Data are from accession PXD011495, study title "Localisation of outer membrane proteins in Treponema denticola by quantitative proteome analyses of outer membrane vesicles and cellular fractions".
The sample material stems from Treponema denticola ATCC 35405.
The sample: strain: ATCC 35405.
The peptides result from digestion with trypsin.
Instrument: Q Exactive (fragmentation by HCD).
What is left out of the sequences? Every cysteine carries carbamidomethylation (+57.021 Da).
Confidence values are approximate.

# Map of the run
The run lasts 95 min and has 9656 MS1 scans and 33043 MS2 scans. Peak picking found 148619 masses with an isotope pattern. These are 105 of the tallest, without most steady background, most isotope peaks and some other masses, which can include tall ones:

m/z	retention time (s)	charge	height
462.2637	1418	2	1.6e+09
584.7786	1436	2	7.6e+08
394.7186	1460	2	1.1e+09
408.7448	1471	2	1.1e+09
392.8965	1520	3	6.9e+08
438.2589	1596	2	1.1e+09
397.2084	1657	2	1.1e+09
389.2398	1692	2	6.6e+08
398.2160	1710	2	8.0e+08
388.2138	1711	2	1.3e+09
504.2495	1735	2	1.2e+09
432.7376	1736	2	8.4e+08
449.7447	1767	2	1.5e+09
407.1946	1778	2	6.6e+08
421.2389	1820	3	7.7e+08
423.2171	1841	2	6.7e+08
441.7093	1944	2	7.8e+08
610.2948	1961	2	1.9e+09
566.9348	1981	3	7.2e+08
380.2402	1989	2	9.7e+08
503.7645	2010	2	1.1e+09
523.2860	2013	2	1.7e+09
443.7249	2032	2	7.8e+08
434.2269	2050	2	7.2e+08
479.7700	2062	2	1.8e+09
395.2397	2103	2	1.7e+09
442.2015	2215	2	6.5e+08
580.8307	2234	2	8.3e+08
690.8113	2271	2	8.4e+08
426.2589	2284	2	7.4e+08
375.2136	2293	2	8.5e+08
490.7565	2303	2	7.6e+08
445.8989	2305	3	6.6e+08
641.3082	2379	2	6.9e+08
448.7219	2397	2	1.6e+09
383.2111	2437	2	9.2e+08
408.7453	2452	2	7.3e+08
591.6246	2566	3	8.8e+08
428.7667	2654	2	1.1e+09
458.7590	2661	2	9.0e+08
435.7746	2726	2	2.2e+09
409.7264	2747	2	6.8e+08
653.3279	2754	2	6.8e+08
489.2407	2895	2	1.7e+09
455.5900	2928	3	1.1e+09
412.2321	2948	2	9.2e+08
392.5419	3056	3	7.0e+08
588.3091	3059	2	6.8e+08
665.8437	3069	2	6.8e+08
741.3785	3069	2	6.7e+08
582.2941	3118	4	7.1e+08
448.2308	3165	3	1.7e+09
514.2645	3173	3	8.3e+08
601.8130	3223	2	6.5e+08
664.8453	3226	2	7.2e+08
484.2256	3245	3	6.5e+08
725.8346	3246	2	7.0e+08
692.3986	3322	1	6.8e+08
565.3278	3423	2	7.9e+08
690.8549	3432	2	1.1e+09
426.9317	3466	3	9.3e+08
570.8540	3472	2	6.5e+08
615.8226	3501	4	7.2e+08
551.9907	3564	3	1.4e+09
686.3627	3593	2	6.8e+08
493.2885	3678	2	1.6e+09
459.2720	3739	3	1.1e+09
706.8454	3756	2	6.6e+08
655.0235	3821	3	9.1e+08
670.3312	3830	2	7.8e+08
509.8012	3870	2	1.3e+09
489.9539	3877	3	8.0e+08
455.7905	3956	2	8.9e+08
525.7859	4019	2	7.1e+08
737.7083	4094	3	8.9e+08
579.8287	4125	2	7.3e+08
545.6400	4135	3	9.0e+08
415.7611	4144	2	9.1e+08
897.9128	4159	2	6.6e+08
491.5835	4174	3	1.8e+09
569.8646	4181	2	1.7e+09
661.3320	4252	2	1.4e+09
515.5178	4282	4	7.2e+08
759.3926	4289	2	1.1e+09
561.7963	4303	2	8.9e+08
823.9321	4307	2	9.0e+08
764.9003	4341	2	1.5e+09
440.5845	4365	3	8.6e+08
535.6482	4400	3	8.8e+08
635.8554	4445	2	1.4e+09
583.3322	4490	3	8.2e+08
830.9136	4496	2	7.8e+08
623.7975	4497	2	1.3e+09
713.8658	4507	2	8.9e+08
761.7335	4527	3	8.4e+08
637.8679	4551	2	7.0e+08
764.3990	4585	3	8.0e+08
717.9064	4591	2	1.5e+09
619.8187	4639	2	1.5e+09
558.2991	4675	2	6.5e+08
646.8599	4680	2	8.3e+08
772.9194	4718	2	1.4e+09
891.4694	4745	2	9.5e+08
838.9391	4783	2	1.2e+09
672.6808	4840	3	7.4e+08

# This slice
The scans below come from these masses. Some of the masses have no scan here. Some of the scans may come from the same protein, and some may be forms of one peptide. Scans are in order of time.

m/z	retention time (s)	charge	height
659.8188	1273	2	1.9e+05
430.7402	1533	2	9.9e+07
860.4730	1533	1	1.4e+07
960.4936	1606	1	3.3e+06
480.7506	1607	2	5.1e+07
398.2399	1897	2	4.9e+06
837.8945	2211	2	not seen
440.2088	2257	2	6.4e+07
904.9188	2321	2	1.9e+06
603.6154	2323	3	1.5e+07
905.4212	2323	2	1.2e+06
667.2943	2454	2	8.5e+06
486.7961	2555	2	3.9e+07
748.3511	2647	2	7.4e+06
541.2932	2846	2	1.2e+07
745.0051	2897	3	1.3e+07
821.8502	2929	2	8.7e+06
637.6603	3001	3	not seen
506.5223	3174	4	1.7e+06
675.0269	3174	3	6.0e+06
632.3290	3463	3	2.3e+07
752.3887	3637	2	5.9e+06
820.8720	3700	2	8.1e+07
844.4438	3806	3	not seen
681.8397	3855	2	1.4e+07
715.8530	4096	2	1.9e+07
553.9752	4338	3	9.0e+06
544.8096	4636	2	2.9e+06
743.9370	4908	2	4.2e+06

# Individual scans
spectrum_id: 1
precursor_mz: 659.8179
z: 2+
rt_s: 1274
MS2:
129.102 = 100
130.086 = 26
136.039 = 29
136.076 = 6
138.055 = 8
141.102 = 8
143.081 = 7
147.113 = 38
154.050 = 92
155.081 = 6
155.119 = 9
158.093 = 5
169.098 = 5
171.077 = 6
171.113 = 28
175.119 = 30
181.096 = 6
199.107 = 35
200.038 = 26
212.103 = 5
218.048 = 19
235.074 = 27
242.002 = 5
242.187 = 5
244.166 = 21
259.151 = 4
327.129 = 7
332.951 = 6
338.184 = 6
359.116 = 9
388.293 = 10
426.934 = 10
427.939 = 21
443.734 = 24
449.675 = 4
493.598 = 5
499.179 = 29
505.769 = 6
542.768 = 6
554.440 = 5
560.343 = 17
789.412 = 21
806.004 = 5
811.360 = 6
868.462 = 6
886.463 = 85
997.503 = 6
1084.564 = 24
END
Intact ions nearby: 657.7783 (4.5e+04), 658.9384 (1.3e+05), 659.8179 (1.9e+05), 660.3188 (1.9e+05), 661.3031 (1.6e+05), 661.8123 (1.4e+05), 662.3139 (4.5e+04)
Identified fragments: none
Call: no reliable match

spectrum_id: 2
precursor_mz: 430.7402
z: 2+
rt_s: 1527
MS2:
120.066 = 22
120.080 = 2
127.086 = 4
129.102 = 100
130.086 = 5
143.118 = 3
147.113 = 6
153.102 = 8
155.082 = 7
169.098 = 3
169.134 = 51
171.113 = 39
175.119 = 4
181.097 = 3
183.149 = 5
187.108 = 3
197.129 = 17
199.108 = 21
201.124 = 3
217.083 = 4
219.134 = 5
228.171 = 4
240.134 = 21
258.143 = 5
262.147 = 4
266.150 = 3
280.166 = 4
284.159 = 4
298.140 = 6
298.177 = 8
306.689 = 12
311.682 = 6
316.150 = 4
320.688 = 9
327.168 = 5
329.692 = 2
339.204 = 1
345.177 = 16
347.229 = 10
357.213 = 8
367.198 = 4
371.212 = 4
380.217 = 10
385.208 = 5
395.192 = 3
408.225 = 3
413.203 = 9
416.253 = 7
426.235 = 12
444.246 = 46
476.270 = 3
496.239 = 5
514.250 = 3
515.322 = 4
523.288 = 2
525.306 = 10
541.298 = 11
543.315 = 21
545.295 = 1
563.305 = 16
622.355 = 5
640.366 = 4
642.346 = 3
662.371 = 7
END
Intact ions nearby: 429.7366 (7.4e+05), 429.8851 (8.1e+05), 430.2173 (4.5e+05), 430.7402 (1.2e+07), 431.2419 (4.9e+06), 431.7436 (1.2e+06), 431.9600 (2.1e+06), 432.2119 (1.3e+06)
Identified fragments: y1+ +T (120.07); y2+ +V (219.13); y3+ +K (347.23); y4+ +E (476.27); y5+ +S (563.31); y6+ +V (662.37); y7++ +P (380.22); b2+ +TP (199.11); b3+ +V (298.18); b4+ +S (385.21); b5+ +E (514.25); b6+ +K (642.35); b7++ +V (371.21); y2-H2O+ (201.12); y5-H2O+ (545.30); b2-H2O+ (181.10); b3-H2O+ (280.17); b4-H2O+ (367.20); b5-H2O+ (496.24); a2+ (171.11); a4+ (357.21); internal PVS-H2O (266.15); internal PVS (284.16); internal VSE-H2O (298.14); internal VSE (316.15); internal SEK-H2O (327.17); internal SEK (345.18); internal PVSE (413.20); internal VSEK (444.25); internal PVSEK (541.30); internal PVSEKV (640.37)
Call: TPVSEKVT - 0.99

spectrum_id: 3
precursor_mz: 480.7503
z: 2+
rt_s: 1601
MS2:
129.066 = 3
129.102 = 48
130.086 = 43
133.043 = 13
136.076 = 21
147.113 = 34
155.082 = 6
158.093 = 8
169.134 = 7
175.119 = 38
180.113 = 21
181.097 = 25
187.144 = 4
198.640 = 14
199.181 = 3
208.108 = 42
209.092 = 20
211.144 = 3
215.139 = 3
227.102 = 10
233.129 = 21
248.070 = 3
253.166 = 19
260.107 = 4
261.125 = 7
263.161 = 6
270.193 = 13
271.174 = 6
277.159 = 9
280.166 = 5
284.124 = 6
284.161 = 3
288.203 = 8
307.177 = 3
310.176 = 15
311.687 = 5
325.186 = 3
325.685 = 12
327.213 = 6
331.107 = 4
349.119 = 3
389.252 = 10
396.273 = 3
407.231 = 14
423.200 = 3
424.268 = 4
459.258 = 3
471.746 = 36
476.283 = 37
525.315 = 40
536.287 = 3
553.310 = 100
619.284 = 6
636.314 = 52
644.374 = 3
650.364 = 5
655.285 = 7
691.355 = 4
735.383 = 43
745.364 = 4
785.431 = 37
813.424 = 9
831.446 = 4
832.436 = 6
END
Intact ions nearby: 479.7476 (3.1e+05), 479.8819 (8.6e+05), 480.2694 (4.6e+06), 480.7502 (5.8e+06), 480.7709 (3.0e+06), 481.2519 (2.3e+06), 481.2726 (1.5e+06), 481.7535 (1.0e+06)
Identified fragments: y1+ +R (175.12); y2+ +I (288.20); y3+ +T (389.25); y4+ +S (476.28); y5+ +C (636.31); y6+ +V (735.38); y7+ +P (832.44); b3+ +QPV (325.19); y1-NH3+ (158.09); y2-H2O+ (270.19); y2-NH3+ (271.17); y4-NH3+ (459.26); y5-NH3+ (619.28); b2-H2O+ (208.11); b2-NH3+ (209.09); b3-H2O+ (307.18); b6-H2O+ (655.29); prec-H2O++ (471.75); internal CST-H2O (331.11); internal CST (349.12); C(cam) immonium (133.04)
Call: QPVCSTIR - 0.99
Source protein: Large ribosomal subunit protein uL30 (rpmD, Q73PL4)

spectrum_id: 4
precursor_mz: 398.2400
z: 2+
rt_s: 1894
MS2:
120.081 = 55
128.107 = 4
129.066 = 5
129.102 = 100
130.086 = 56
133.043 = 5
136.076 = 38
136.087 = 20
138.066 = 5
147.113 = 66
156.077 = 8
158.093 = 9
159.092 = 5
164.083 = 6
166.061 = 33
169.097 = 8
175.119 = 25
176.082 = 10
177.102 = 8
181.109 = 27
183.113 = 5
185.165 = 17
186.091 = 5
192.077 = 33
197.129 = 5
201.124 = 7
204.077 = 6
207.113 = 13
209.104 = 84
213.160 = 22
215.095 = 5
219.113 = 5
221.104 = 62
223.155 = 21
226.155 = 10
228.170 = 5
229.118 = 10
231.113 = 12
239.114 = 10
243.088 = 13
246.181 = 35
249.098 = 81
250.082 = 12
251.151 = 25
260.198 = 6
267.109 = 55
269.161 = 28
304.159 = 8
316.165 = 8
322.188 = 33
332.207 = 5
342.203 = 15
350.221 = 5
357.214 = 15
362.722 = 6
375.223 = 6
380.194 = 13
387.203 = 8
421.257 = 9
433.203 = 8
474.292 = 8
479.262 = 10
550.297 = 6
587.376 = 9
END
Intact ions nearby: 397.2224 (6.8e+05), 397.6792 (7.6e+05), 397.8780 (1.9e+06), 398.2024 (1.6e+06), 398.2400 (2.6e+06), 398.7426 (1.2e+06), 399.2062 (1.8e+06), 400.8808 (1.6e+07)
Identified fragments: y1+ +K (147.11); y2+ +V (246.18); y3+ +E (375.22); y4+ +V (474.29); y5+ +L (587.38); y6++ +H (362.72); b2+ +AH (209.10); b3+ +L (322.19); b4+ +V (421.26); b5+ +E (550.30); y1-H2O+ (129.10); y1-NH3+ (130.09); y2-H2O+ (228.17); y3-H2O+ (357.21); a2+ (181.11); internal LVE (342.20); internal HLV (350.22); internal HLVE (479.26)
Call: AHLVEVK - 0.99
Source protein: Large ribosomal subunit protein uL30 (rpmD, Q73PL4)

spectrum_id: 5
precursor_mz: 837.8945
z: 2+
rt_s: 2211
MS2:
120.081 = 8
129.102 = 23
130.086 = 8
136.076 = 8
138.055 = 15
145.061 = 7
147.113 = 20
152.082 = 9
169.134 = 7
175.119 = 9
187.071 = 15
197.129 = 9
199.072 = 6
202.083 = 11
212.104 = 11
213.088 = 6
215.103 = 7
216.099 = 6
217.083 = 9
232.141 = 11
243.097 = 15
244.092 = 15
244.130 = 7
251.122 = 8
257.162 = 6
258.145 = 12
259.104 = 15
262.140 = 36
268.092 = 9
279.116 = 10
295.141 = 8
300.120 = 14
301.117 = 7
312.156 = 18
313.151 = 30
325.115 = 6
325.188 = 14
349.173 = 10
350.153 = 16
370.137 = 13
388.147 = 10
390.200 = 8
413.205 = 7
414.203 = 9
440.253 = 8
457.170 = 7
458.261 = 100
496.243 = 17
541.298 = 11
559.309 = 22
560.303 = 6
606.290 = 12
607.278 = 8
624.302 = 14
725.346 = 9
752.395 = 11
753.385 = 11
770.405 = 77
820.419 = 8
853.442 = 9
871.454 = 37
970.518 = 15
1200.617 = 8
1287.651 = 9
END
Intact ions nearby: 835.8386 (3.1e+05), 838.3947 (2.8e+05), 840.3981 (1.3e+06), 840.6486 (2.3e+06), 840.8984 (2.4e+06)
Identified fragments: y1+ +K (147.11); y2+ +D (262.14); y4+ +PV (458.26); y5+ +T (559.31); y7+ +PN (770.41); y8+ +T (871.45); y9+ +V (970.52); y11+ +SE[+14.0157] (1200.62); y12+ +S (1287.65); b2+ +SG (145.06); b3+ +G (202.08); b4+ +G (259.10); b5+ +E (388.15); y1-H2O+ (129.10); y1-NH3+ (130.09); y2-H2O+ (244.13); y4-H2O+ (440.25); y5-H2O+ (541.30); y7-H2O+ (752.40); y7-NH3+ (753.39); y8-H2O+ (853.44); b5-H2O+ (370.14); b6-H2O+ (457.17); internal PV-CO (169.13); internal GE (187.07); internal PV (197.13); internal ES-H2O (199.07); internal PN (212.10); internal VD (215.10); internal NT (216.10); internal ES (217.08); internal GGE (244.09); internal TPN-H2O (295.14); internal GGGE (301.12); internal PVD (312.16); internal TPN (313.15); internal TPVD (413.21); internal PNTPVD (624.30)
Call: SGGGESSE[+14.0157]VTPNTPVDK - 0.90
Source protein: Sulfatase-modifying factor enzyme-like domain-containing protein (TDE_2269, Q73KE9)

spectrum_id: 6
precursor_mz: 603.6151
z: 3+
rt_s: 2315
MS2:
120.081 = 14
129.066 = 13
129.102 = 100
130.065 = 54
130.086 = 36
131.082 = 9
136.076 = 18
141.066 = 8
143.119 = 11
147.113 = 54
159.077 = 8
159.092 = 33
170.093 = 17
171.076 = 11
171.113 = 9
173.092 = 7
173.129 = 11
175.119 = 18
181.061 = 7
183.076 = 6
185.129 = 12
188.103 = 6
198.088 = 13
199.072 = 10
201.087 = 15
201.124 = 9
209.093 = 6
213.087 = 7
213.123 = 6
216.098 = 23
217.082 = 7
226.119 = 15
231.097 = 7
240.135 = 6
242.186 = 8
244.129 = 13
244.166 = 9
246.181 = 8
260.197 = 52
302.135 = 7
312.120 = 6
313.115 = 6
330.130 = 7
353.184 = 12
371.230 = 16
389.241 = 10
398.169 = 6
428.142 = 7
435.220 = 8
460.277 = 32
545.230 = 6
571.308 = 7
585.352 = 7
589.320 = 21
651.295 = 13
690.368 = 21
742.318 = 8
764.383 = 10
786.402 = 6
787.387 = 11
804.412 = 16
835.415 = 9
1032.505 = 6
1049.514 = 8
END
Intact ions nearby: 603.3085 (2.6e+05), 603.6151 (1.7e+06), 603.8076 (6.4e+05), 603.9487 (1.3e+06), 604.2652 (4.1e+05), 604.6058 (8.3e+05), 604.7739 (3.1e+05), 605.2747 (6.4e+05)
Identified fragments: y1+ +K (147.11); y2+ +L (260.20); y3+ +E (389.24); y4+ +A (460.28); y5+ +E (589.32); y6+ +T (690.37); y7+ +N (804.41); y10+ +SGT (1049.51); b3+ +GGT (216.10); y1-H2O+ (129.10); y1-NH3+ (130.09); y2-H2O+ (242.19); y3-H2O+ (371.23); y5-H2O+ (571.31); y7-H2O+ (786.40); y7-NH3+ (787.39); b3-H2O+ (198.09); b4-H2O+ (313.12); b5-H2O+ (428.14); b7-H2O+ (742.32); a3+ (188.10); internal GT-CO (131.08); internal GT-H2O (141.07); internal GT (159.08); internal EA-CO (173.09); internal EA-H2O (183.08); internal TD-H2O (199.07); internal EA (201.09); internal TE-H2O (213.09); internal TD (217.08); internal TE (231.10); internal DK (244.13); internal TEA (302.14); internal EAE-H2O (312.12); internal EAE (330.13); W immonium (159.09)
Call: GGTDDKWSGTNTEAELK - 0.99
Source protein: Sulfatase-modifying factor enzyme-like domain-containing protein (TDE_2269, Q73KE9)

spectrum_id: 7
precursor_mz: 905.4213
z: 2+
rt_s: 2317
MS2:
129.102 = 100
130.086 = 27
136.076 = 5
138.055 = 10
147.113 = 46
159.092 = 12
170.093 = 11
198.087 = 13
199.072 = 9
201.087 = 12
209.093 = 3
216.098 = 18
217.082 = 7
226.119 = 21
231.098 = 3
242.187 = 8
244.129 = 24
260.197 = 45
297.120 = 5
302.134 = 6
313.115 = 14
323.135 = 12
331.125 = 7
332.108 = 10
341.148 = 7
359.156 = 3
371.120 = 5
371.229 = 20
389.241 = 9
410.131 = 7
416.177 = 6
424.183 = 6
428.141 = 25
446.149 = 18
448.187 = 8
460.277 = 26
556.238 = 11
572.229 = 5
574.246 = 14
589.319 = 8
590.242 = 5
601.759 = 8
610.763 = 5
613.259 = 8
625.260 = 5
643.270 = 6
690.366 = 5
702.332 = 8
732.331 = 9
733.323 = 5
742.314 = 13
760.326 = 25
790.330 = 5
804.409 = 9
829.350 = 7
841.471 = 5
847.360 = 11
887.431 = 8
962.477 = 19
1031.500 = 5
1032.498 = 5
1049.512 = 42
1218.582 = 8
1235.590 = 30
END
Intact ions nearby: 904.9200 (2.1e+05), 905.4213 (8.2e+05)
Identified fragments: y1+ +K (147.11); y2+ +L (260.20); y3+ +E (389.24); y4+ +A (460.28); y5+ +E (589.32); y6+ +T (690.37); y7+ +N (804.41); y9+ +GT (962.48); y10+ +S (1049.51); y11+ +W (1235.59); b3+ +GGT (216.10); b4+ +D (331.13); b5+ +D (446.15); b6+ +K (574.25); b7+ +W (760.33); b8+ +S (847.36); b8++ (424.18); b12++ (610.76); y1-H2O+ (129.10); y1-NH3+ (130.09); y2-H2O+ (242.19); y3-H2O+ (371.23); y10-H2O+ (1031.50); b3-H2O+ (198.09); b4-H2O+ (313.12); b5-H2O+ (428.14); b6-H2O+ (556.24); b7-H2O+ (742.31); b8-H2O+ (829.35); b12-H2O++ (601.76); a7+ (732.33); internal TD-H2O (199.07); internal EA (201.09); internal TD (217.08); internal TE (231.10); internal DK (244.13); internal TEA (302.13); internal TDD (332.11); internal DDK (359.16); internal NTEA (416.18); W immonium (159.09); y10-H2O+ M+1 (1032.50)
Call: GGTDDKWSGTNTEAELK via the M+1 peak - 0.99
Source protein: Sulfatase-modifying factor enzyme-like domain-containing protein (TDE_2269, Q73KE9)

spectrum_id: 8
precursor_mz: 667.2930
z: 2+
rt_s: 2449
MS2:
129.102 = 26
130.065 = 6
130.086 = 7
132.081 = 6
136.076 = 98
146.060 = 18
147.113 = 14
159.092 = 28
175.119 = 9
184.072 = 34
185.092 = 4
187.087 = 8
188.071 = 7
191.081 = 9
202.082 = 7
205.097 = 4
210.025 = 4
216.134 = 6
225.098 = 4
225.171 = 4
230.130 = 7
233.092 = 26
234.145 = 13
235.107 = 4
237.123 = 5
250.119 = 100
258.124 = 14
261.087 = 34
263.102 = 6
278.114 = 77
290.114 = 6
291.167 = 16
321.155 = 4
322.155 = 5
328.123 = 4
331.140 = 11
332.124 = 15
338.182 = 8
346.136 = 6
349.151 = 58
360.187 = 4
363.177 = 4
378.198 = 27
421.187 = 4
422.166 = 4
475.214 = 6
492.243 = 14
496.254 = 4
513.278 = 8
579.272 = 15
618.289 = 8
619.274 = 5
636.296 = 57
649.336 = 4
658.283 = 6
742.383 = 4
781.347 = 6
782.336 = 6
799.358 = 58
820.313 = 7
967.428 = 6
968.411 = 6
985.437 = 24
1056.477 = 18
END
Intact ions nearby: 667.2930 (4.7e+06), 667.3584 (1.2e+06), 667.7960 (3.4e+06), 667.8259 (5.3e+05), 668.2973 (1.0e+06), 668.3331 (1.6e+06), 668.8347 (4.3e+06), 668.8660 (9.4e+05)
Identified fragments: y1+ +K (147.11); y2+ +S (234.15); y3+ +G (291.17); y4+ +S (378.20); y5+ +N (492.24); y6+ +S (579.27); y7+ +G (636.30); y8+ +Y (799.36); y9+ +W (985.44); y10+ +A (1056.48); b2+ +NY (278.11); b3+ +A (349.15); y1-H2O+ (129.10); y1-NH3+ (130.09); y2-H2O+ (216.13); y4-H2O+ (360.19); y5-NH3+ (475.21); y7-H2O+ (618.29); y7-NH3+ (619.27); y8-H2O+ (781.35); y8-NH3+ (782.34); y9-H2O+ (967.43); y9-NH3+ (968.41); b2-NH3+ (261.09); b3-H2O+ (331.14); b3-NH3+ (332.12); a2+ (250.12); a3+ (321.16); prec-H2O++ (658.28); internal SN-H2O (184.07); internal SN (202.08); internal AW-CO (230.13); internal YA (235.11); internal AW (258.12); internal GSNS (346.14); internal YAW (421.19); internal YGSN (422.17); Y immonium (136.08); W immonium (159.09)
Call: NYAWYGSNSGSK - 0.99
Source protein: Sulfatase-modifying factor enzyme-like domain-containing protein (TDE_2269, Q73KE9)

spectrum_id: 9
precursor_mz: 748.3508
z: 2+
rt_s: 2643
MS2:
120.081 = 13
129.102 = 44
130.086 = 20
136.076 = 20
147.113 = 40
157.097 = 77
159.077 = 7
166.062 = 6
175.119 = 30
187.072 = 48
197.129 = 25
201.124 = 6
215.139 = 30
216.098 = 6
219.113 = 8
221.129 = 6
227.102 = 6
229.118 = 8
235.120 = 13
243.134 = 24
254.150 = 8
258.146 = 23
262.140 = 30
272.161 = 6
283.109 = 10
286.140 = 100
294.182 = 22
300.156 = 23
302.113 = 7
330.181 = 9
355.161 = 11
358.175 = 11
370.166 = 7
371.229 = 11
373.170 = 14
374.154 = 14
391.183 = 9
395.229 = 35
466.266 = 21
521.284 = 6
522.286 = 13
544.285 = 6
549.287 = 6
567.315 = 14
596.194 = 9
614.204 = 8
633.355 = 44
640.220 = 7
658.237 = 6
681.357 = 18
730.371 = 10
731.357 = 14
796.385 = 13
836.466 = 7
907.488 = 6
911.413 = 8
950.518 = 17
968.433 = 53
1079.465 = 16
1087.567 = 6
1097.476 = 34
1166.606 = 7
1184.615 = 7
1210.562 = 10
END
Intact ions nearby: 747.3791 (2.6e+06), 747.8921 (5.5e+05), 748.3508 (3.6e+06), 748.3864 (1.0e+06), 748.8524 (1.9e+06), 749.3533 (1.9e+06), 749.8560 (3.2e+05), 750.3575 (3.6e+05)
Identified fragments: y1+ +K (147.11); y2+ +F (294.18); y3+ +T (395.23); y4+ +A (466.27); y5+ +T (567.32); y6+ +N (681.36); y7+ +D (796.39); y8+ +D (911.41); y9+ +G (968.43); y10+ +E (1097.48); y11+ +I (1210.56); b2+ +VG (157.10); b3+ +E (286.14); y1-NH3+ (130.09); y10-H2O+ (1079.47); a2+ (129.10); a3+ (258.15); internal GE-CO (159.08); internal GE (187.07); internal EI-CO (215.14); internal NT (216.10); internal EI (243.13); internal GEI (300.16); F immonium (120.08)
Call: VGEIEGDDNTATFK - 0.99
Source protein: DUF4261 domain-containing protein (TDE_0513, Q73QD0)

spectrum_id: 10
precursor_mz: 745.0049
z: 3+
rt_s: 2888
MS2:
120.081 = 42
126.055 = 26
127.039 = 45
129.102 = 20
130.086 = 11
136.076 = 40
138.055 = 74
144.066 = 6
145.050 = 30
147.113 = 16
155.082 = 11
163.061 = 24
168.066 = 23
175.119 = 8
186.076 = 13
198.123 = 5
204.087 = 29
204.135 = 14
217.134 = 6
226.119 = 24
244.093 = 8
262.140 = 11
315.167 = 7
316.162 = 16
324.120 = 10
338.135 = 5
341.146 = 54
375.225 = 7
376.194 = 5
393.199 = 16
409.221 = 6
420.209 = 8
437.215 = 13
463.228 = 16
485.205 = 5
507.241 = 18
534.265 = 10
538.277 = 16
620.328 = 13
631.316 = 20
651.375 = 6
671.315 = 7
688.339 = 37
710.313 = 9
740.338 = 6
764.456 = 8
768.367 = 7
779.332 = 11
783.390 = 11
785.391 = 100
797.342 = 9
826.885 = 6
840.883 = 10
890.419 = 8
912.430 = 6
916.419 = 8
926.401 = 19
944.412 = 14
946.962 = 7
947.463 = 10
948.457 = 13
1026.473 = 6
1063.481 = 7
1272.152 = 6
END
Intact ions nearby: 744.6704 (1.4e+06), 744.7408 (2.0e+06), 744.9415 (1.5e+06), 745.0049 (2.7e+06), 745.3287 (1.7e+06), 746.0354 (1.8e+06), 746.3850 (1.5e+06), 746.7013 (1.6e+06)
Identified fragments: y1+ +R (175.12); y4+ +GSG (376.19); y5+ +S (463.23); y6+ +A (534.27); y7+ +P (631.32); y7++ (316.16); y8+ +G (688.34); y9+ +P (785.39); y9++ (393.20); y10+ +Y (948.46); y11+ +D (1063.48); b4+ (437.22); b7+ +TGD (710.31); b8+ +S (797.34); b9+ +F (944.41); y8-NH3+ (671.32); y9-NH3+ (768.37); b8-H2O+ (779.33); b9-H2O+ (926.40); a4+ (409.22); a9+ (916.42); internal PG (155.08); internal PQ-CO (198.12); internal PQ (226.12); internal QD (244.09); internal PQD (341.15); F immonium (120.08); Y immonium (136.08)
Call: ADIHTGDSFPQDYPGPASGSGR via the M+1 peak - 0.99
Source protein: Sulfatase-modifying factor enzyme-like domain-containing protein (TDE_2269, Q73KE9)

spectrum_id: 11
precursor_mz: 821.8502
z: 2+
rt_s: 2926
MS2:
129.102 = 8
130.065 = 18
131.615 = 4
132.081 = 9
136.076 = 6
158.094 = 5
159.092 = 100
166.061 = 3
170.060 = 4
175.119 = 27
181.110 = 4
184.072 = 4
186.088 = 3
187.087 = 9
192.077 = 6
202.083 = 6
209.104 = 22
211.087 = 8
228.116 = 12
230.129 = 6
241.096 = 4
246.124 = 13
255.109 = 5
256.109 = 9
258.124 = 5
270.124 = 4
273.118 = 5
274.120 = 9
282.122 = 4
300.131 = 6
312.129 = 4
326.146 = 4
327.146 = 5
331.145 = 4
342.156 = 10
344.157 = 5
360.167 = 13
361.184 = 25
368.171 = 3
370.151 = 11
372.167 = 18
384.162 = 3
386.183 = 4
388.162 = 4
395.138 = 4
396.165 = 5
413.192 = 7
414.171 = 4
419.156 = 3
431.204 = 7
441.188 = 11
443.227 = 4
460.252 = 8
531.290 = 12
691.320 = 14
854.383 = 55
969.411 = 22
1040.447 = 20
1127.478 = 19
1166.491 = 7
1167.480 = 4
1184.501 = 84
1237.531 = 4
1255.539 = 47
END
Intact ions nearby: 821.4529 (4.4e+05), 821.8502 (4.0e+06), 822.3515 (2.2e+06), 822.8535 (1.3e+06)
Identified fragments: y1+ +R (175.12); y3+ +GE (361.18); y4+ +V (460.25); y5+ +A (531.29); y6+ +C (691.32); y7+ +Y (854.38); y8+ +D (969.41); y9+ +A (1040.45); y10+ +S (1127.48); y11+ +G (1184.50); y12+ +A (1255.54); b3+ +GGS (202.08); b4+ +W (388.16); y1-NH3+ (158.09); y3-NH3+ (344.16); y4-NH3+ (443.23); y11-H2O+ (1166.49); y11-NH3+ (1167.48); y12-H2O+ (1237.53); b3-H2O+ (184.07); b4-H2O+ (370.15); b5-H2O+ (441.19); a4+ (360.17); internal WA-CO (230.13); internal SW-CO (246.12); internal SW-H2O (256.11); internal WA (258.12); internal SW (274.12); internal CAV (331.15); internal YCA (395.14); Y immonium (136.08); W immonium (159.09)
Call: GGSWAGSADYCAVGER - 0.99
Source protein: Sulfatase-modifying factor enzyme-like domain-containing protein (TDE_2269, Q73KE9)

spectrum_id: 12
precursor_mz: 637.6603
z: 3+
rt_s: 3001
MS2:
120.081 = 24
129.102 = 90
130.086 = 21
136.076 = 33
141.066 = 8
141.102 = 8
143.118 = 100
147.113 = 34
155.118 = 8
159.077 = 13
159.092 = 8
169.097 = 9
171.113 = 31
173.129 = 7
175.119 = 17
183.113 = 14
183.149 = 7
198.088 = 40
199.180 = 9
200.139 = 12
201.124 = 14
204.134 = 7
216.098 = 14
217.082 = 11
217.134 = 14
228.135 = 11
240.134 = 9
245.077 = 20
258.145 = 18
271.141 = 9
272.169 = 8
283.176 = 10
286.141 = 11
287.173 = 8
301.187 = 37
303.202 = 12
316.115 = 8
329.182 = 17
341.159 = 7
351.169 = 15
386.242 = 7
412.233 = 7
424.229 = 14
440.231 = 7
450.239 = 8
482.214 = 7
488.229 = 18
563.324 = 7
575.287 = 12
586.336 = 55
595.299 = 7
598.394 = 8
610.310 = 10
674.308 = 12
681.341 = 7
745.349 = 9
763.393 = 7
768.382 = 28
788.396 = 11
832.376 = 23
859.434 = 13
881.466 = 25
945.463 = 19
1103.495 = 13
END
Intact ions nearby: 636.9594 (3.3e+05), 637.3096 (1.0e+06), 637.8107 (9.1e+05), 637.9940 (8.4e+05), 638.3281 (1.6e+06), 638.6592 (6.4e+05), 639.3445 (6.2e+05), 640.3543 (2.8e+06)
Identified fragments: y1+ +K (147.11); y4+ +GM[+15.9949]V (450.24); y5+ +L (563.32); b2+ +LN (228.14); y1-H2O+ (129.10); y1-NH3+ (130.09); y4-CH4SO+ (386.24); y6-CH4SO+ (598.39); a2+ (200.14); a3+ (287.17)
Call: LNSTVEHDANPAVLGM[+15.9949]VK - 0.60
Source protein: Large ribosomal subunit protein uL30 (rpmD, Q73PL4), if the peptide is right
Likely interfering peptide: ASGILSAWHM[+15.9949]GK [z=2] - b2+ (159.08); y2+ (204.13); b3+ (216.10); b4+ (329.18); y3+ (351.17); y4+ (488.23); y5+ (674.31); y6+ (745.35); y7+ (832.38); y8+ (945.46)

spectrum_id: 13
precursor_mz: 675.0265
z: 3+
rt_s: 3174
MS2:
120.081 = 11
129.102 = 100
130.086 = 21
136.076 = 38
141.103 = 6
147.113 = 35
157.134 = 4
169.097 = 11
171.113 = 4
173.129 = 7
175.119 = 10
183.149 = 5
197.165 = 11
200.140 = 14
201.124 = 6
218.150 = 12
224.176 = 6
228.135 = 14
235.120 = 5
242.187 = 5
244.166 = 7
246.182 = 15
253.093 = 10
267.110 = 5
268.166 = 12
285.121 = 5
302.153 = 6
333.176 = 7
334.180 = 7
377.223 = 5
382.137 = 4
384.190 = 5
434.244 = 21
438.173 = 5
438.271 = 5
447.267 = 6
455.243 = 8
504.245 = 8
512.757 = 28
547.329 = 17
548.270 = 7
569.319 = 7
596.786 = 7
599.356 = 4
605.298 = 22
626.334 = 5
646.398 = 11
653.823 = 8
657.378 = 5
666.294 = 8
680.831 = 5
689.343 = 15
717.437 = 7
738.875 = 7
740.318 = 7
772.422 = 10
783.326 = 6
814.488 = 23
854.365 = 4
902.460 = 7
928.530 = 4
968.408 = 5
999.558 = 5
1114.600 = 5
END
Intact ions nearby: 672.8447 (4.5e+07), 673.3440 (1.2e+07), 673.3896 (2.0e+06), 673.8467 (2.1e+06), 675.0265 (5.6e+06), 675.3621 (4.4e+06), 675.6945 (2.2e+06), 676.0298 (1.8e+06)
Identified fragments: y1+ +K (147.11); y2+ +V (246.18); y3+ +M (377.22); y4+ +G (434.24); y5+ +L (547.33); y6+ +V (646.40); y7+ +A (717.44); y8+ +P (814.49); y9+ +N (928.53); y11+ +DA (1114.60); y12++ +H (626.33); b2+ +KL (242.19); b7+ (772.42); b8++ +H (455.24); b9++ +D (512.76); b11++ +AN (605.30); b12++ +P (653.82); b13++ +A (689.34); b14++ +V (738.88); y1-H2O+ (129.10); y1-NH3+ (130.09); b2-H2O+ (224.18); b9-NH3++ (504.25); b11-NH3++ (596.79); b13-NH3++ (680.83); internal PA-CO (141.10); internal PA (169.10); internal AV (171.11); internal TV-CO (173.13); internal LN-CO (200.14); internal TV (201.12); internal LN (228.14); internal HD (253.09); internal EH (267.11); internal PAV (268.17); internal LGM (302.15); internal EHD (382.14); internal HDAN (438.17); internal PAVLG (438.27)
Call: KLNSTVEHDANPAVLGMVK - 0.99
Source protein: Large ribosomal subunit protein uL30 (rpmD, Q73PL4)

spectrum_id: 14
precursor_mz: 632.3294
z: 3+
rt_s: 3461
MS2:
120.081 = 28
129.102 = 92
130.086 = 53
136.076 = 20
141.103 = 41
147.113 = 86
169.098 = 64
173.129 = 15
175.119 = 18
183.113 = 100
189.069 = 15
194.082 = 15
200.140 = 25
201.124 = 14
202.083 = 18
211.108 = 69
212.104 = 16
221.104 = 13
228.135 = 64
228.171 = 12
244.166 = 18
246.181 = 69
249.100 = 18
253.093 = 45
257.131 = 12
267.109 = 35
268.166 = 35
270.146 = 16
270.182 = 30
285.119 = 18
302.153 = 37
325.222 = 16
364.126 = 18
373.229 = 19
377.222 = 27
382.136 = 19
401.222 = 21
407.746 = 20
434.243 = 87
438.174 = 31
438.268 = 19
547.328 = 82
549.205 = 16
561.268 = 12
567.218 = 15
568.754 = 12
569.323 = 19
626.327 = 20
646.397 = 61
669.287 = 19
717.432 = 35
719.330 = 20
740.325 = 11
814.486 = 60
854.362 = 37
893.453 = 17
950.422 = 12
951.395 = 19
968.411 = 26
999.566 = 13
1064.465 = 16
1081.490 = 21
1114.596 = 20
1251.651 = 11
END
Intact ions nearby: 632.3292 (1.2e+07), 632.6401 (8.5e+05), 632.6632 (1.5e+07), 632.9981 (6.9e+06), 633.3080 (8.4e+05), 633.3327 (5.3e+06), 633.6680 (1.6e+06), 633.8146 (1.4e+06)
Compared with scan 13, this peptide measures about 128.09 Da lighter. The peaks in common include scan 13's y3+, y4+, y5+, y6+, y7+, y8+, y11+ and y12++.
Identified fragments: y1+ +K (147.11); y2+ +V (246.18); y3+ +M (377.22); y4+ +G (434.24); y5+ +L (547.33); y6+ +V (646.40); y7+ +A (717.43); y8+ +P (814.49); y8++ (407.75); y10+ +AN (999.57); y11+ +D (1114.60); y12+ +H (1251.65); y12++ (626.33); b2+ +LN (228.14); b10+ (1081.49); y1-H2O+ (129.10); y1-NH3+ (130.09); y2-H2O+ (228.17); b2-NH3+ (211.11); b9-NH3+ (950.42); b10-NH3+ (1064.47); a2+ (200.14); internal PA-CO (141.10); internal PA (169.10); internal TV-CO (173.13); internal TV-H2O (183.11); internal GM (189.07); internal TV (201.12); internal NS (202.08); internal NP (212.10); internal EH-H2O (249.10); internal HD (253.09); internal EH (267.11); internal PAV (268.17); internal VLG (270.18); internal LGM (302.15); internal EHD-H2O (364.13); internal EHD (382.14); internal VLGM (401.22); internal HDAN (438.17); internal PAVLG (438.27)
Call: LNSTVEHDANPAVLGMVK - 0.99
Source protein: Large ribosomal subunit protein uL30 (rpmD, Q73PL4)

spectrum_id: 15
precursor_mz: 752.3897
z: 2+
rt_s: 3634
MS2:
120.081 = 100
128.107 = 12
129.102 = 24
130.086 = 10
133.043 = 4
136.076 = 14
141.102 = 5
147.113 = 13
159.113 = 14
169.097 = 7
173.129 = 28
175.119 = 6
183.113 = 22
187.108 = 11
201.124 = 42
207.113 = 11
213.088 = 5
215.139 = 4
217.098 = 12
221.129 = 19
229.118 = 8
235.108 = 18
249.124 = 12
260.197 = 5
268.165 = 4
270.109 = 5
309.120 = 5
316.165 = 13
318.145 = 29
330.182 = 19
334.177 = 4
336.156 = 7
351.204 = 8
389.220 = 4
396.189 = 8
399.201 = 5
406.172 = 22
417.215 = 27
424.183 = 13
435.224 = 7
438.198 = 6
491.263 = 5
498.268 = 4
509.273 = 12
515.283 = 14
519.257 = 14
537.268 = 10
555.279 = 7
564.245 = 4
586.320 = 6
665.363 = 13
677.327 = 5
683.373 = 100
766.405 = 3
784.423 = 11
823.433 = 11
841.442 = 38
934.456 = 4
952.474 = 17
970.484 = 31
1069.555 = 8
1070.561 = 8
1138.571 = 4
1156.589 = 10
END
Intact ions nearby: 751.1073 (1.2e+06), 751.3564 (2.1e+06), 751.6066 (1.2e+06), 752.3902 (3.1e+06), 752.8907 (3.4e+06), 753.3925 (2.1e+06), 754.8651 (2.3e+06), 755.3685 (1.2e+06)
Identified fragments: none
Call: unidentified

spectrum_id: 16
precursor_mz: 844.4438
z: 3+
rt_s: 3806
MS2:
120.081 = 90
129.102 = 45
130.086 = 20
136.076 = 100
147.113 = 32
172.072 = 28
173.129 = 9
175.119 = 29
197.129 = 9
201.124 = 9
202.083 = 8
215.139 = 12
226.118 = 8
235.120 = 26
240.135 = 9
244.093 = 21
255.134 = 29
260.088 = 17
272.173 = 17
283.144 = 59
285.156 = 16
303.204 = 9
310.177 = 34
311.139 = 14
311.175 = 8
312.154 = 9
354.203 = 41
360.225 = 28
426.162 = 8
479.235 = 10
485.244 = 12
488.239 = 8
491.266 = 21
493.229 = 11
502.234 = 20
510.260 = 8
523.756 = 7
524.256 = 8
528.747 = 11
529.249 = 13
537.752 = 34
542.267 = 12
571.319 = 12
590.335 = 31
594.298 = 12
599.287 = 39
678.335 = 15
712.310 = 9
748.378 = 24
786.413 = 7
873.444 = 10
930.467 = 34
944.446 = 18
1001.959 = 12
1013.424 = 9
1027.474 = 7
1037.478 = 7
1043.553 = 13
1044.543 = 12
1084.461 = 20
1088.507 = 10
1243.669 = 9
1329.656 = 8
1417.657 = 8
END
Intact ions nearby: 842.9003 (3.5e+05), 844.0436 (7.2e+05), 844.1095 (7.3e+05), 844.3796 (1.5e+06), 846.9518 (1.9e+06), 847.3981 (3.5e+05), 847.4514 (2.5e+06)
Identified fragments: y1+ +R (175.12); y5+ (571.32); y7+ +NT (786.41); y8+ +S (873.44); y9+ +G (930.47); y10+ +L (1043.55); y12+ +SL (1243.67); b8++ (502.23); b9++ +A (537.75); b10++ +I (594.30); b8-H2O++ (493.23); b9-H2O++ (528.75); b12-H2O++ (678.34); a2+ (215.14); b9-H2O++ M+1 (529.25)
Call: EIQEHTQHAIVSLLGSNTPAVER via the M+2 peak - 0.90
Source protein: DUF4261 domain-containing protein (TDE_0513, Q73QD0)

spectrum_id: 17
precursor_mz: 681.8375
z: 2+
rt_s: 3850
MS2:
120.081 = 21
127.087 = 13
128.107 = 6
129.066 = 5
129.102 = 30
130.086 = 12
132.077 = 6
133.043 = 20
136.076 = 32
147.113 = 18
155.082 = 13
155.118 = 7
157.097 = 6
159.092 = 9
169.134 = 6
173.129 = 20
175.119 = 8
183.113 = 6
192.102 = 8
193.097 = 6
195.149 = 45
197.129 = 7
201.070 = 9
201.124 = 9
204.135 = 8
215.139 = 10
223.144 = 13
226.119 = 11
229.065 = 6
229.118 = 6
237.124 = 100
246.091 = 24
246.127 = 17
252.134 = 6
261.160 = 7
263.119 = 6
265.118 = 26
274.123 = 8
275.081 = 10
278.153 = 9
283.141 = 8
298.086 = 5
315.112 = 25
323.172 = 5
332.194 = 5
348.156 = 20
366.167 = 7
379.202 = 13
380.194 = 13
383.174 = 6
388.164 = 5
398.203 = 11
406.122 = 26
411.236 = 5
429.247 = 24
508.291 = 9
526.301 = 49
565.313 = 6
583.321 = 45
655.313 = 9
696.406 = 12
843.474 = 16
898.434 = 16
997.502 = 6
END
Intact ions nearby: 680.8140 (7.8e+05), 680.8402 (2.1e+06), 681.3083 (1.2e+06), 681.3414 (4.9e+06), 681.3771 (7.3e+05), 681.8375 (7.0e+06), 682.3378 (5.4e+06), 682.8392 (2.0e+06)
Identified fragments: y1+ +K (147.11); y2+ +M (278.15); y3+ +T (379.20); y5+ +EF (655.31); y8+ +GSV (898.43); y9+ +V (997.50); b2+ +TY (265.12); b3+ +T (366.17); y1-H2O+ (129.10); y1-NH3+ (130.09); b3-H2O+ (348.16); a2+ (237.12); F immonium (120.08); Y immonium (136.08)
Call: TYTVGSVEFTMK - 0.95
Source protein: Sulfatase-modifying factor enzyme-like domain-containing protein (TDE_2269, Q73KE9)
Likely interfering peptide: MNCIFLGPPGAGK [z=2] - y2+ (204.14); b2+ (246.09); y4+ (332.19); b3+ (406.12); y5+ (429.25); y6+ (526.30); y7+ (583.32); y8+ (696.41); y9+ (843.47)

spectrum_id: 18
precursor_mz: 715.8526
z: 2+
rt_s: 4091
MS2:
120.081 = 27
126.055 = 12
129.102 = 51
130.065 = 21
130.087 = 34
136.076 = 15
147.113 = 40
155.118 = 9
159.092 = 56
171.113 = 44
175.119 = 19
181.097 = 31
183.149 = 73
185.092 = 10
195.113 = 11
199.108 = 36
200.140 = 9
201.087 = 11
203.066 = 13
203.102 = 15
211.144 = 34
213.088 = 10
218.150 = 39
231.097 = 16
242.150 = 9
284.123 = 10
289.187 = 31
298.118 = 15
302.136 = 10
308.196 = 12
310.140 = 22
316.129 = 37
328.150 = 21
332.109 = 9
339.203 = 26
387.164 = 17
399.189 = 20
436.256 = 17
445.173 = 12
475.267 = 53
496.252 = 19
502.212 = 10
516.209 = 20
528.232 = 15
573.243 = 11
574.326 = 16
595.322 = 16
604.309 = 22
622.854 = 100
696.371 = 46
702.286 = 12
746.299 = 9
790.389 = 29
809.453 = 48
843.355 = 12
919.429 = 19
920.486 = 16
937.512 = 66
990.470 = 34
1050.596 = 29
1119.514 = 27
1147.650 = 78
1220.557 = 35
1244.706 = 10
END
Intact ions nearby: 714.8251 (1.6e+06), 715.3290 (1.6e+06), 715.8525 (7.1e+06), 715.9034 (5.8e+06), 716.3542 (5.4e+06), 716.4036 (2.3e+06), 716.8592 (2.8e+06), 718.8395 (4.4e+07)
Identified fragments: y1+ +K (147.11); y2+ +A (218.15); y3+ +A (289.19); y4+ +W (475.27); y5+ +E (604.31); y6+ +W (790.39); y7+ +E (919.43); y8+ +A (990.47); y9+ +E (1119.51); y10+ +T (1220.56); b2+ +LP (211.14); y1-H2O+ (129.10); y1-NH3+ (130.09); y2-H2O+ (200.14); a2+ (183.15); internal TEA-H2O (284.12); internal TEA (302.14); internal PTE-H2O (310.14); internal PTE (328.15); internal AEW (387.16); internal PTEA (399.19); internal EWE (445.17); internal WEW (502.21); internal EAEW (516.21); internal PTEAE (528.23); internal WEWA (573.24); W immonium (159.09)
Call: LPTEAEWEWAAK - 0.99
Source protein: Sulfatase-modifying factor enzyme-like domain-containing protein (TDE_2269, Q73KE9)
Likely interfering peptide: VSPPIQLTVTYGR [z=2] - y1+ (175.12); y4+ (496.25); y5+ (595.32); y6+ (696.37); y7+ (809.45); y8+ (937.51); y9+ (1050.60); y10+ (1147.65); y11+ (1244.71)

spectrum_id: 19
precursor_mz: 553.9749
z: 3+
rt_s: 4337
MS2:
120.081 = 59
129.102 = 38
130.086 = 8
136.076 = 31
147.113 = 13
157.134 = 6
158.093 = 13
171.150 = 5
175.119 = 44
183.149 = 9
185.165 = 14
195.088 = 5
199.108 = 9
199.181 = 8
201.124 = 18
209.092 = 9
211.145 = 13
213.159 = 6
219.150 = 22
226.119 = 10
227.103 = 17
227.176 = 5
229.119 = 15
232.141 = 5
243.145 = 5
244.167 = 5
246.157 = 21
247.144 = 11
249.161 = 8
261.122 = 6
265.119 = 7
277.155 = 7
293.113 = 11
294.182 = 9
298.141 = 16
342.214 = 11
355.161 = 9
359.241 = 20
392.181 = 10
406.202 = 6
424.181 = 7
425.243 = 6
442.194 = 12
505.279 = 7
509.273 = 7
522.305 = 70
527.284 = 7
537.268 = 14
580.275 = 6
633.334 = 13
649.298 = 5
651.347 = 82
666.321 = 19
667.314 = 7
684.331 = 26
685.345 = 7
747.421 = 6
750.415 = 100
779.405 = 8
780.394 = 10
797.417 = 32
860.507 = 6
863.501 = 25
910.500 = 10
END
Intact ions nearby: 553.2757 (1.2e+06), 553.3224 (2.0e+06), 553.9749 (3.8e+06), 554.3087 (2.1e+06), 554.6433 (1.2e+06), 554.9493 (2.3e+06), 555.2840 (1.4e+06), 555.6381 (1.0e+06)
Identified fragments: y1+ +R (175.12); y2+ +A (246.16); y3+ +L (359.24); y4+ +Y (522.31); y5+ +E (651.35); y6+ +V (750.42); y7+ +I (863.50); b2+ +NK (243.15); b7+ (684.33); b8+ +L (797.42); b9+ +I (910.50); y1-NH3+ (158.09); y3-NH3+ (342.21); y5-H2O+ (633.33); b2-NH3+ (226.12); b6-NH3+ (580.28); b7-H2O+ (666.32); b8-H2O+ (779.41); b8-NH3+ (780.39); internal IV-CO (185.17); internal PE-CO (199.11); internal LI-CO (199.18); internal SL (201.12); internal PE-H2O (209.09); internal IV (213.16); internal PE (227.10); internal LI (227.18); internal VE (229.12); internal YL-CO (249.16); internal EY-CO (265.12); internal YL (277.16); internal EY (293.11); internal PEA (298.14); internal PEAG (355.16); internal VEY (392.18); internal PEAGS (442.19); Y immonium (136.08)
Call: NKPEAGSLIVEYLAR - 0.98
Source protein: Uncharacterized protein (TDE_0528, Q73QB5)

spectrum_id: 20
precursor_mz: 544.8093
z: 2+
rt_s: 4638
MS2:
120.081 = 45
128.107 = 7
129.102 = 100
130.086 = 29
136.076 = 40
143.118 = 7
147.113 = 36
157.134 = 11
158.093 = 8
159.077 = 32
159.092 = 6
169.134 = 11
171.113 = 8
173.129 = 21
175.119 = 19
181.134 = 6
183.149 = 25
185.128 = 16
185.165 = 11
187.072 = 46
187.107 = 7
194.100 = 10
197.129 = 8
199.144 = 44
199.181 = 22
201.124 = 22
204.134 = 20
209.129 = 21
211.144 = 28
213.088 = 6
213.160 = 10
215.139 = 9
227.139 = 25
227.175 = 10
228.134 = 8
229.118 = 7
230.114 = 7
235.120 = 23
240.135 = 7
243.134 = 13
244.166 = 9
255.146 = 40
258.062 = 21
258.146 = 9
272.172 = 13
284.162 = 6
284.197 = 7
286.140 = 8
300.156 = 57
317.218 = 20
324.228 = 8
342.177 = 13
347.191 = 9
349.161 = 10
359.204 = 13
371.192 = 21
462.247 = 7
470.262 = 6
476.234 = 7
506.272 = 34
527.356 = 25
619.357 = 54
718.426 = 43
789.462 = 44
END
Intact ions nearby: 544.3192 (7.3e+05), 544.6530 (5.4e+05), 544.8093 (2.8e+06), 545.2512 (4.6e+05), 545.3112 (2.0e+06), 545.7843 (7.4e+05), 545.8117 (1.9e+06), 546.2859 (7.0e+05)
Identified fragments: y1+ +R (175.12); y2+ +P (272.17); y3+ +S (359.20); y4+ +F (506.27); y5+ +I (619.36); y6+ +V (718.43); y7+ +A (789.46); b2+ +DA (187.07); b3+ +L (300.16); b4+ +A (371.19); b5+ +V (470.26); y1-NH3+ (158.09); y2-NH3+ (255.15); y3-NH3+ (342.18); a2+ (159.08); internal LAV (284.20); F immonium (120.08)
Call: DALAVIFSPR - 0.99
Source protein: Membrane protein, putative (TDE_0707, Q73PT9)

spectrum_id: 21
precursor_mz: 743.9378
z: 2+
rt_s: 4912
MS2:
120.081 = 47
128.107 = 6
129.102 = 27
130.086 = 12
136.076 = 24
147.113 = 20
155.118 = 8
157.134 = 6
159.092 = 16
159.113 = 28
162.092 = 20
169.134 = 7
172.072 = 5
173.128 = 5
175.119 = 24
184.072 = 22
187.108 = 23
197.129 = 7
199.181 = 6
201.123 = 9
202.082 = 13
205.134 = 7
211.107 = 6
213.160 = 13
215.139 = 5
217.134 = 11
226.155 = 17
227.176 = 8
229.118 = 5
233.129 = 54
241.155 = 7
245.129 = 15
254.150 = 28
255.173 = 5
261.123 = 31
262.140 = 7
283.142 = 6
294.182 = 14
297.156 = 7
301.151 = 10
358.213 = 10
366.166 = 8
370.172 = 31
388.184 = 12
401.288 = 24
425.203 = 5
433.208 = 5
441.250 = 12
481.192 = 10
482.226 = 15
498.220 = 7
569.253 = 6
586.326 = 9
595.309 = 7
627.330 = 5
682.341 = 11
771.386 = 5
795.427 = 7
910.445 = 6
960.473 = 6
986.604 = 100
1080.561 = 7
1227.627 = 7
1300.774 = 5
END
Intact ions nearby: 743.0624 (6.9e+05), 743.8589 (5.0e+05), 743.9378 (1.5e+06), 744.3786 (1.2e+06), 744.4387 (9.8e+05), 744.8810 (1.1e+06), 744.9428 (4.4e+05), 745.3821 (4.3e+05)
Identified fragments: y1+ +R (175.12); y3+ +LL (401.29); y8+ (986.60); y11+ +NSI (1300.77); b2+ +SV (187.11); b3+ +N (301.15); b4+ +S (388.18); b3-H2O+ (283.14); b4-H2O+ (370.17); a2+ (159.11); internal IPF (358.21); internal PFIID (586.33); F immonium (120.08)
Call: SVNSIPFIIDLLR - 0.99
Source protein: Membrane protein, putative (TDE_0707, Q73PT9)

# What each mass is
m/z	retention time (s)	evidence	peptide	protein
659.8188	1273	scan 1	not assigned	-
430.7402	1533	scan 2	TPVSEKVT	-
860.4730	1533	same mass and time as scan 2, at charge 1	TPVSEKVT	-
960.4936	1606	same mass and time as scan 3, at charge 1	QPVCSTIR	rpmD
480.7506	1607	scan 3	QPVCSTIR	rpmD
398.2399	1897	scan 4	AHLVEVK	rpmD
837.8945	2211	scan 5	SGGGESSE[+14.0157]VTPNTPVDK	Sulfatase-modifying factor enzyme-like domain-containing protein (Q73KE9)
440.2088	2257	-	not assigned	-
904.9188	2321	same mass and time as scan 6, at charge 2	GGTDDKWSGTNTEAELK	Sulfatase-modifying factor enzyme-like domain-containing protein (Q73KE9)
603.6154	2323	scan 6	GGTDDKWSGTNTEAELK	Sulfatase-modifying factor enzyme-like domain-containing protein (Q73KE9)
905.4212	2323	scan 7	GGTDDKWSGTNTEAELK via the M+1 peak	Sulfatase-modifying factor enzyme-like domain-containing protein (Q73KE9)
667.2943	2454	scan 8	NYAWYGSNSGSK	Sulfatase-modifying factor enzyme-like domain-containing protein (Q73KE9)
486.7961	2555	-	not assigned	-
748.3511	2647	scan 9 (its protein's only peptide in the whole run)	VGEIEGDDNTATFK	DUF4261 domain-containing protein (Q73QD0) (rests on one peptide)
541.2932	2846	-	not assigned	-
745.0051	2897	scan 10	ADIHTGDSFPQDYPGPASGSGR via the M+1 peak	Sulfatase-modifying factor enzyme-like domain-containing protein (Q73KE9)
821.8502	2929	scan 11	GGSWAGSADYCAVGER	Sulfatase-modifying factor enzyme-like domain-containing protein (Q73KE9)
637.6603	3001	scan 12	LNSTVEHDANPAVLGM[+15.9949]VK (uncertain)	rpmD, if the peptide is right
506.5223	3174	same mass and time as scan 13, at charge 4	KLNSTVEHDANPAVLGMVK	rpmD
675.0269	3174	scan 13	KLNSTVEHDANPAVLGMVK	rpmD
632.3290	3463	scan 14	LNSTVEHDANPAVLGMVK	rpmD
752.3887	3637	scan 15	not assigned	-
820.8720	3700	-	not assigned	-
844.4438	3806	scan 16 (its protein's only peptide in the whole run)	EIQEHTQHAIVSLLGSNTPAVER via the M+2 peak	DUF4261 domain-containing protein (Q73QD0) (rests on one peptide)
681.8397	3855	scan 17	TYTVGSVEFTMK	Sulfatase-modifying factor enzyme-like domain-containing protein (Q73KE9)
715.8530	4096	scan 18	LPTEAEWEWAAK	Sulfatase-modifying factor enzyme-like domain-containing protein (Q73KE9)
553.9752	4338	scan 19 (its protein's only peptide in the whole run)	NKPEAGSLIVEYLAR	Uncharacterized protein (Q73QB5) (rests on one peptide)
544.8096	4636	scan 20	DALAVIFSPR	Membrane protein, putative (Q73PT9)
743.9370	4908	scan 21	SVNSIPFIIDLLR	Membrane protein, putative (Q73PT9)

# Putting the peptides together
- Scans 3, 4, 13 and 14: 4 peptides of Large ribosomal subunit protein uL30 (rpmD, Q73PL4). These scans cover residues 18-25, 31-49 and 52-58 of its 61 residues. Scan 12 may belong here too.
- Scans 5, 6, 7, 8, 10, 11, 17 and 18: 7 peptides of Sulfatase-modifying factor enzyme-like domain-containing protein (TDE_2269, Q73KE9). These scans cover residues 40-68, 199-239, 269-290 and 294-309 of its 329 residues.
- Scans 9 and 16: 2 peptides of DUF4261 domain-containing protein (TDE_0513, Q73QD0). These scans cover residues 27-40 and 76-98 of its 240 residues.
- Scans 20 and 21: 2 peptides of Membrane protein, putative (TDE_0707, Q73PT9). These scans cover residues 458-467 and 626-638 of its 771 residues.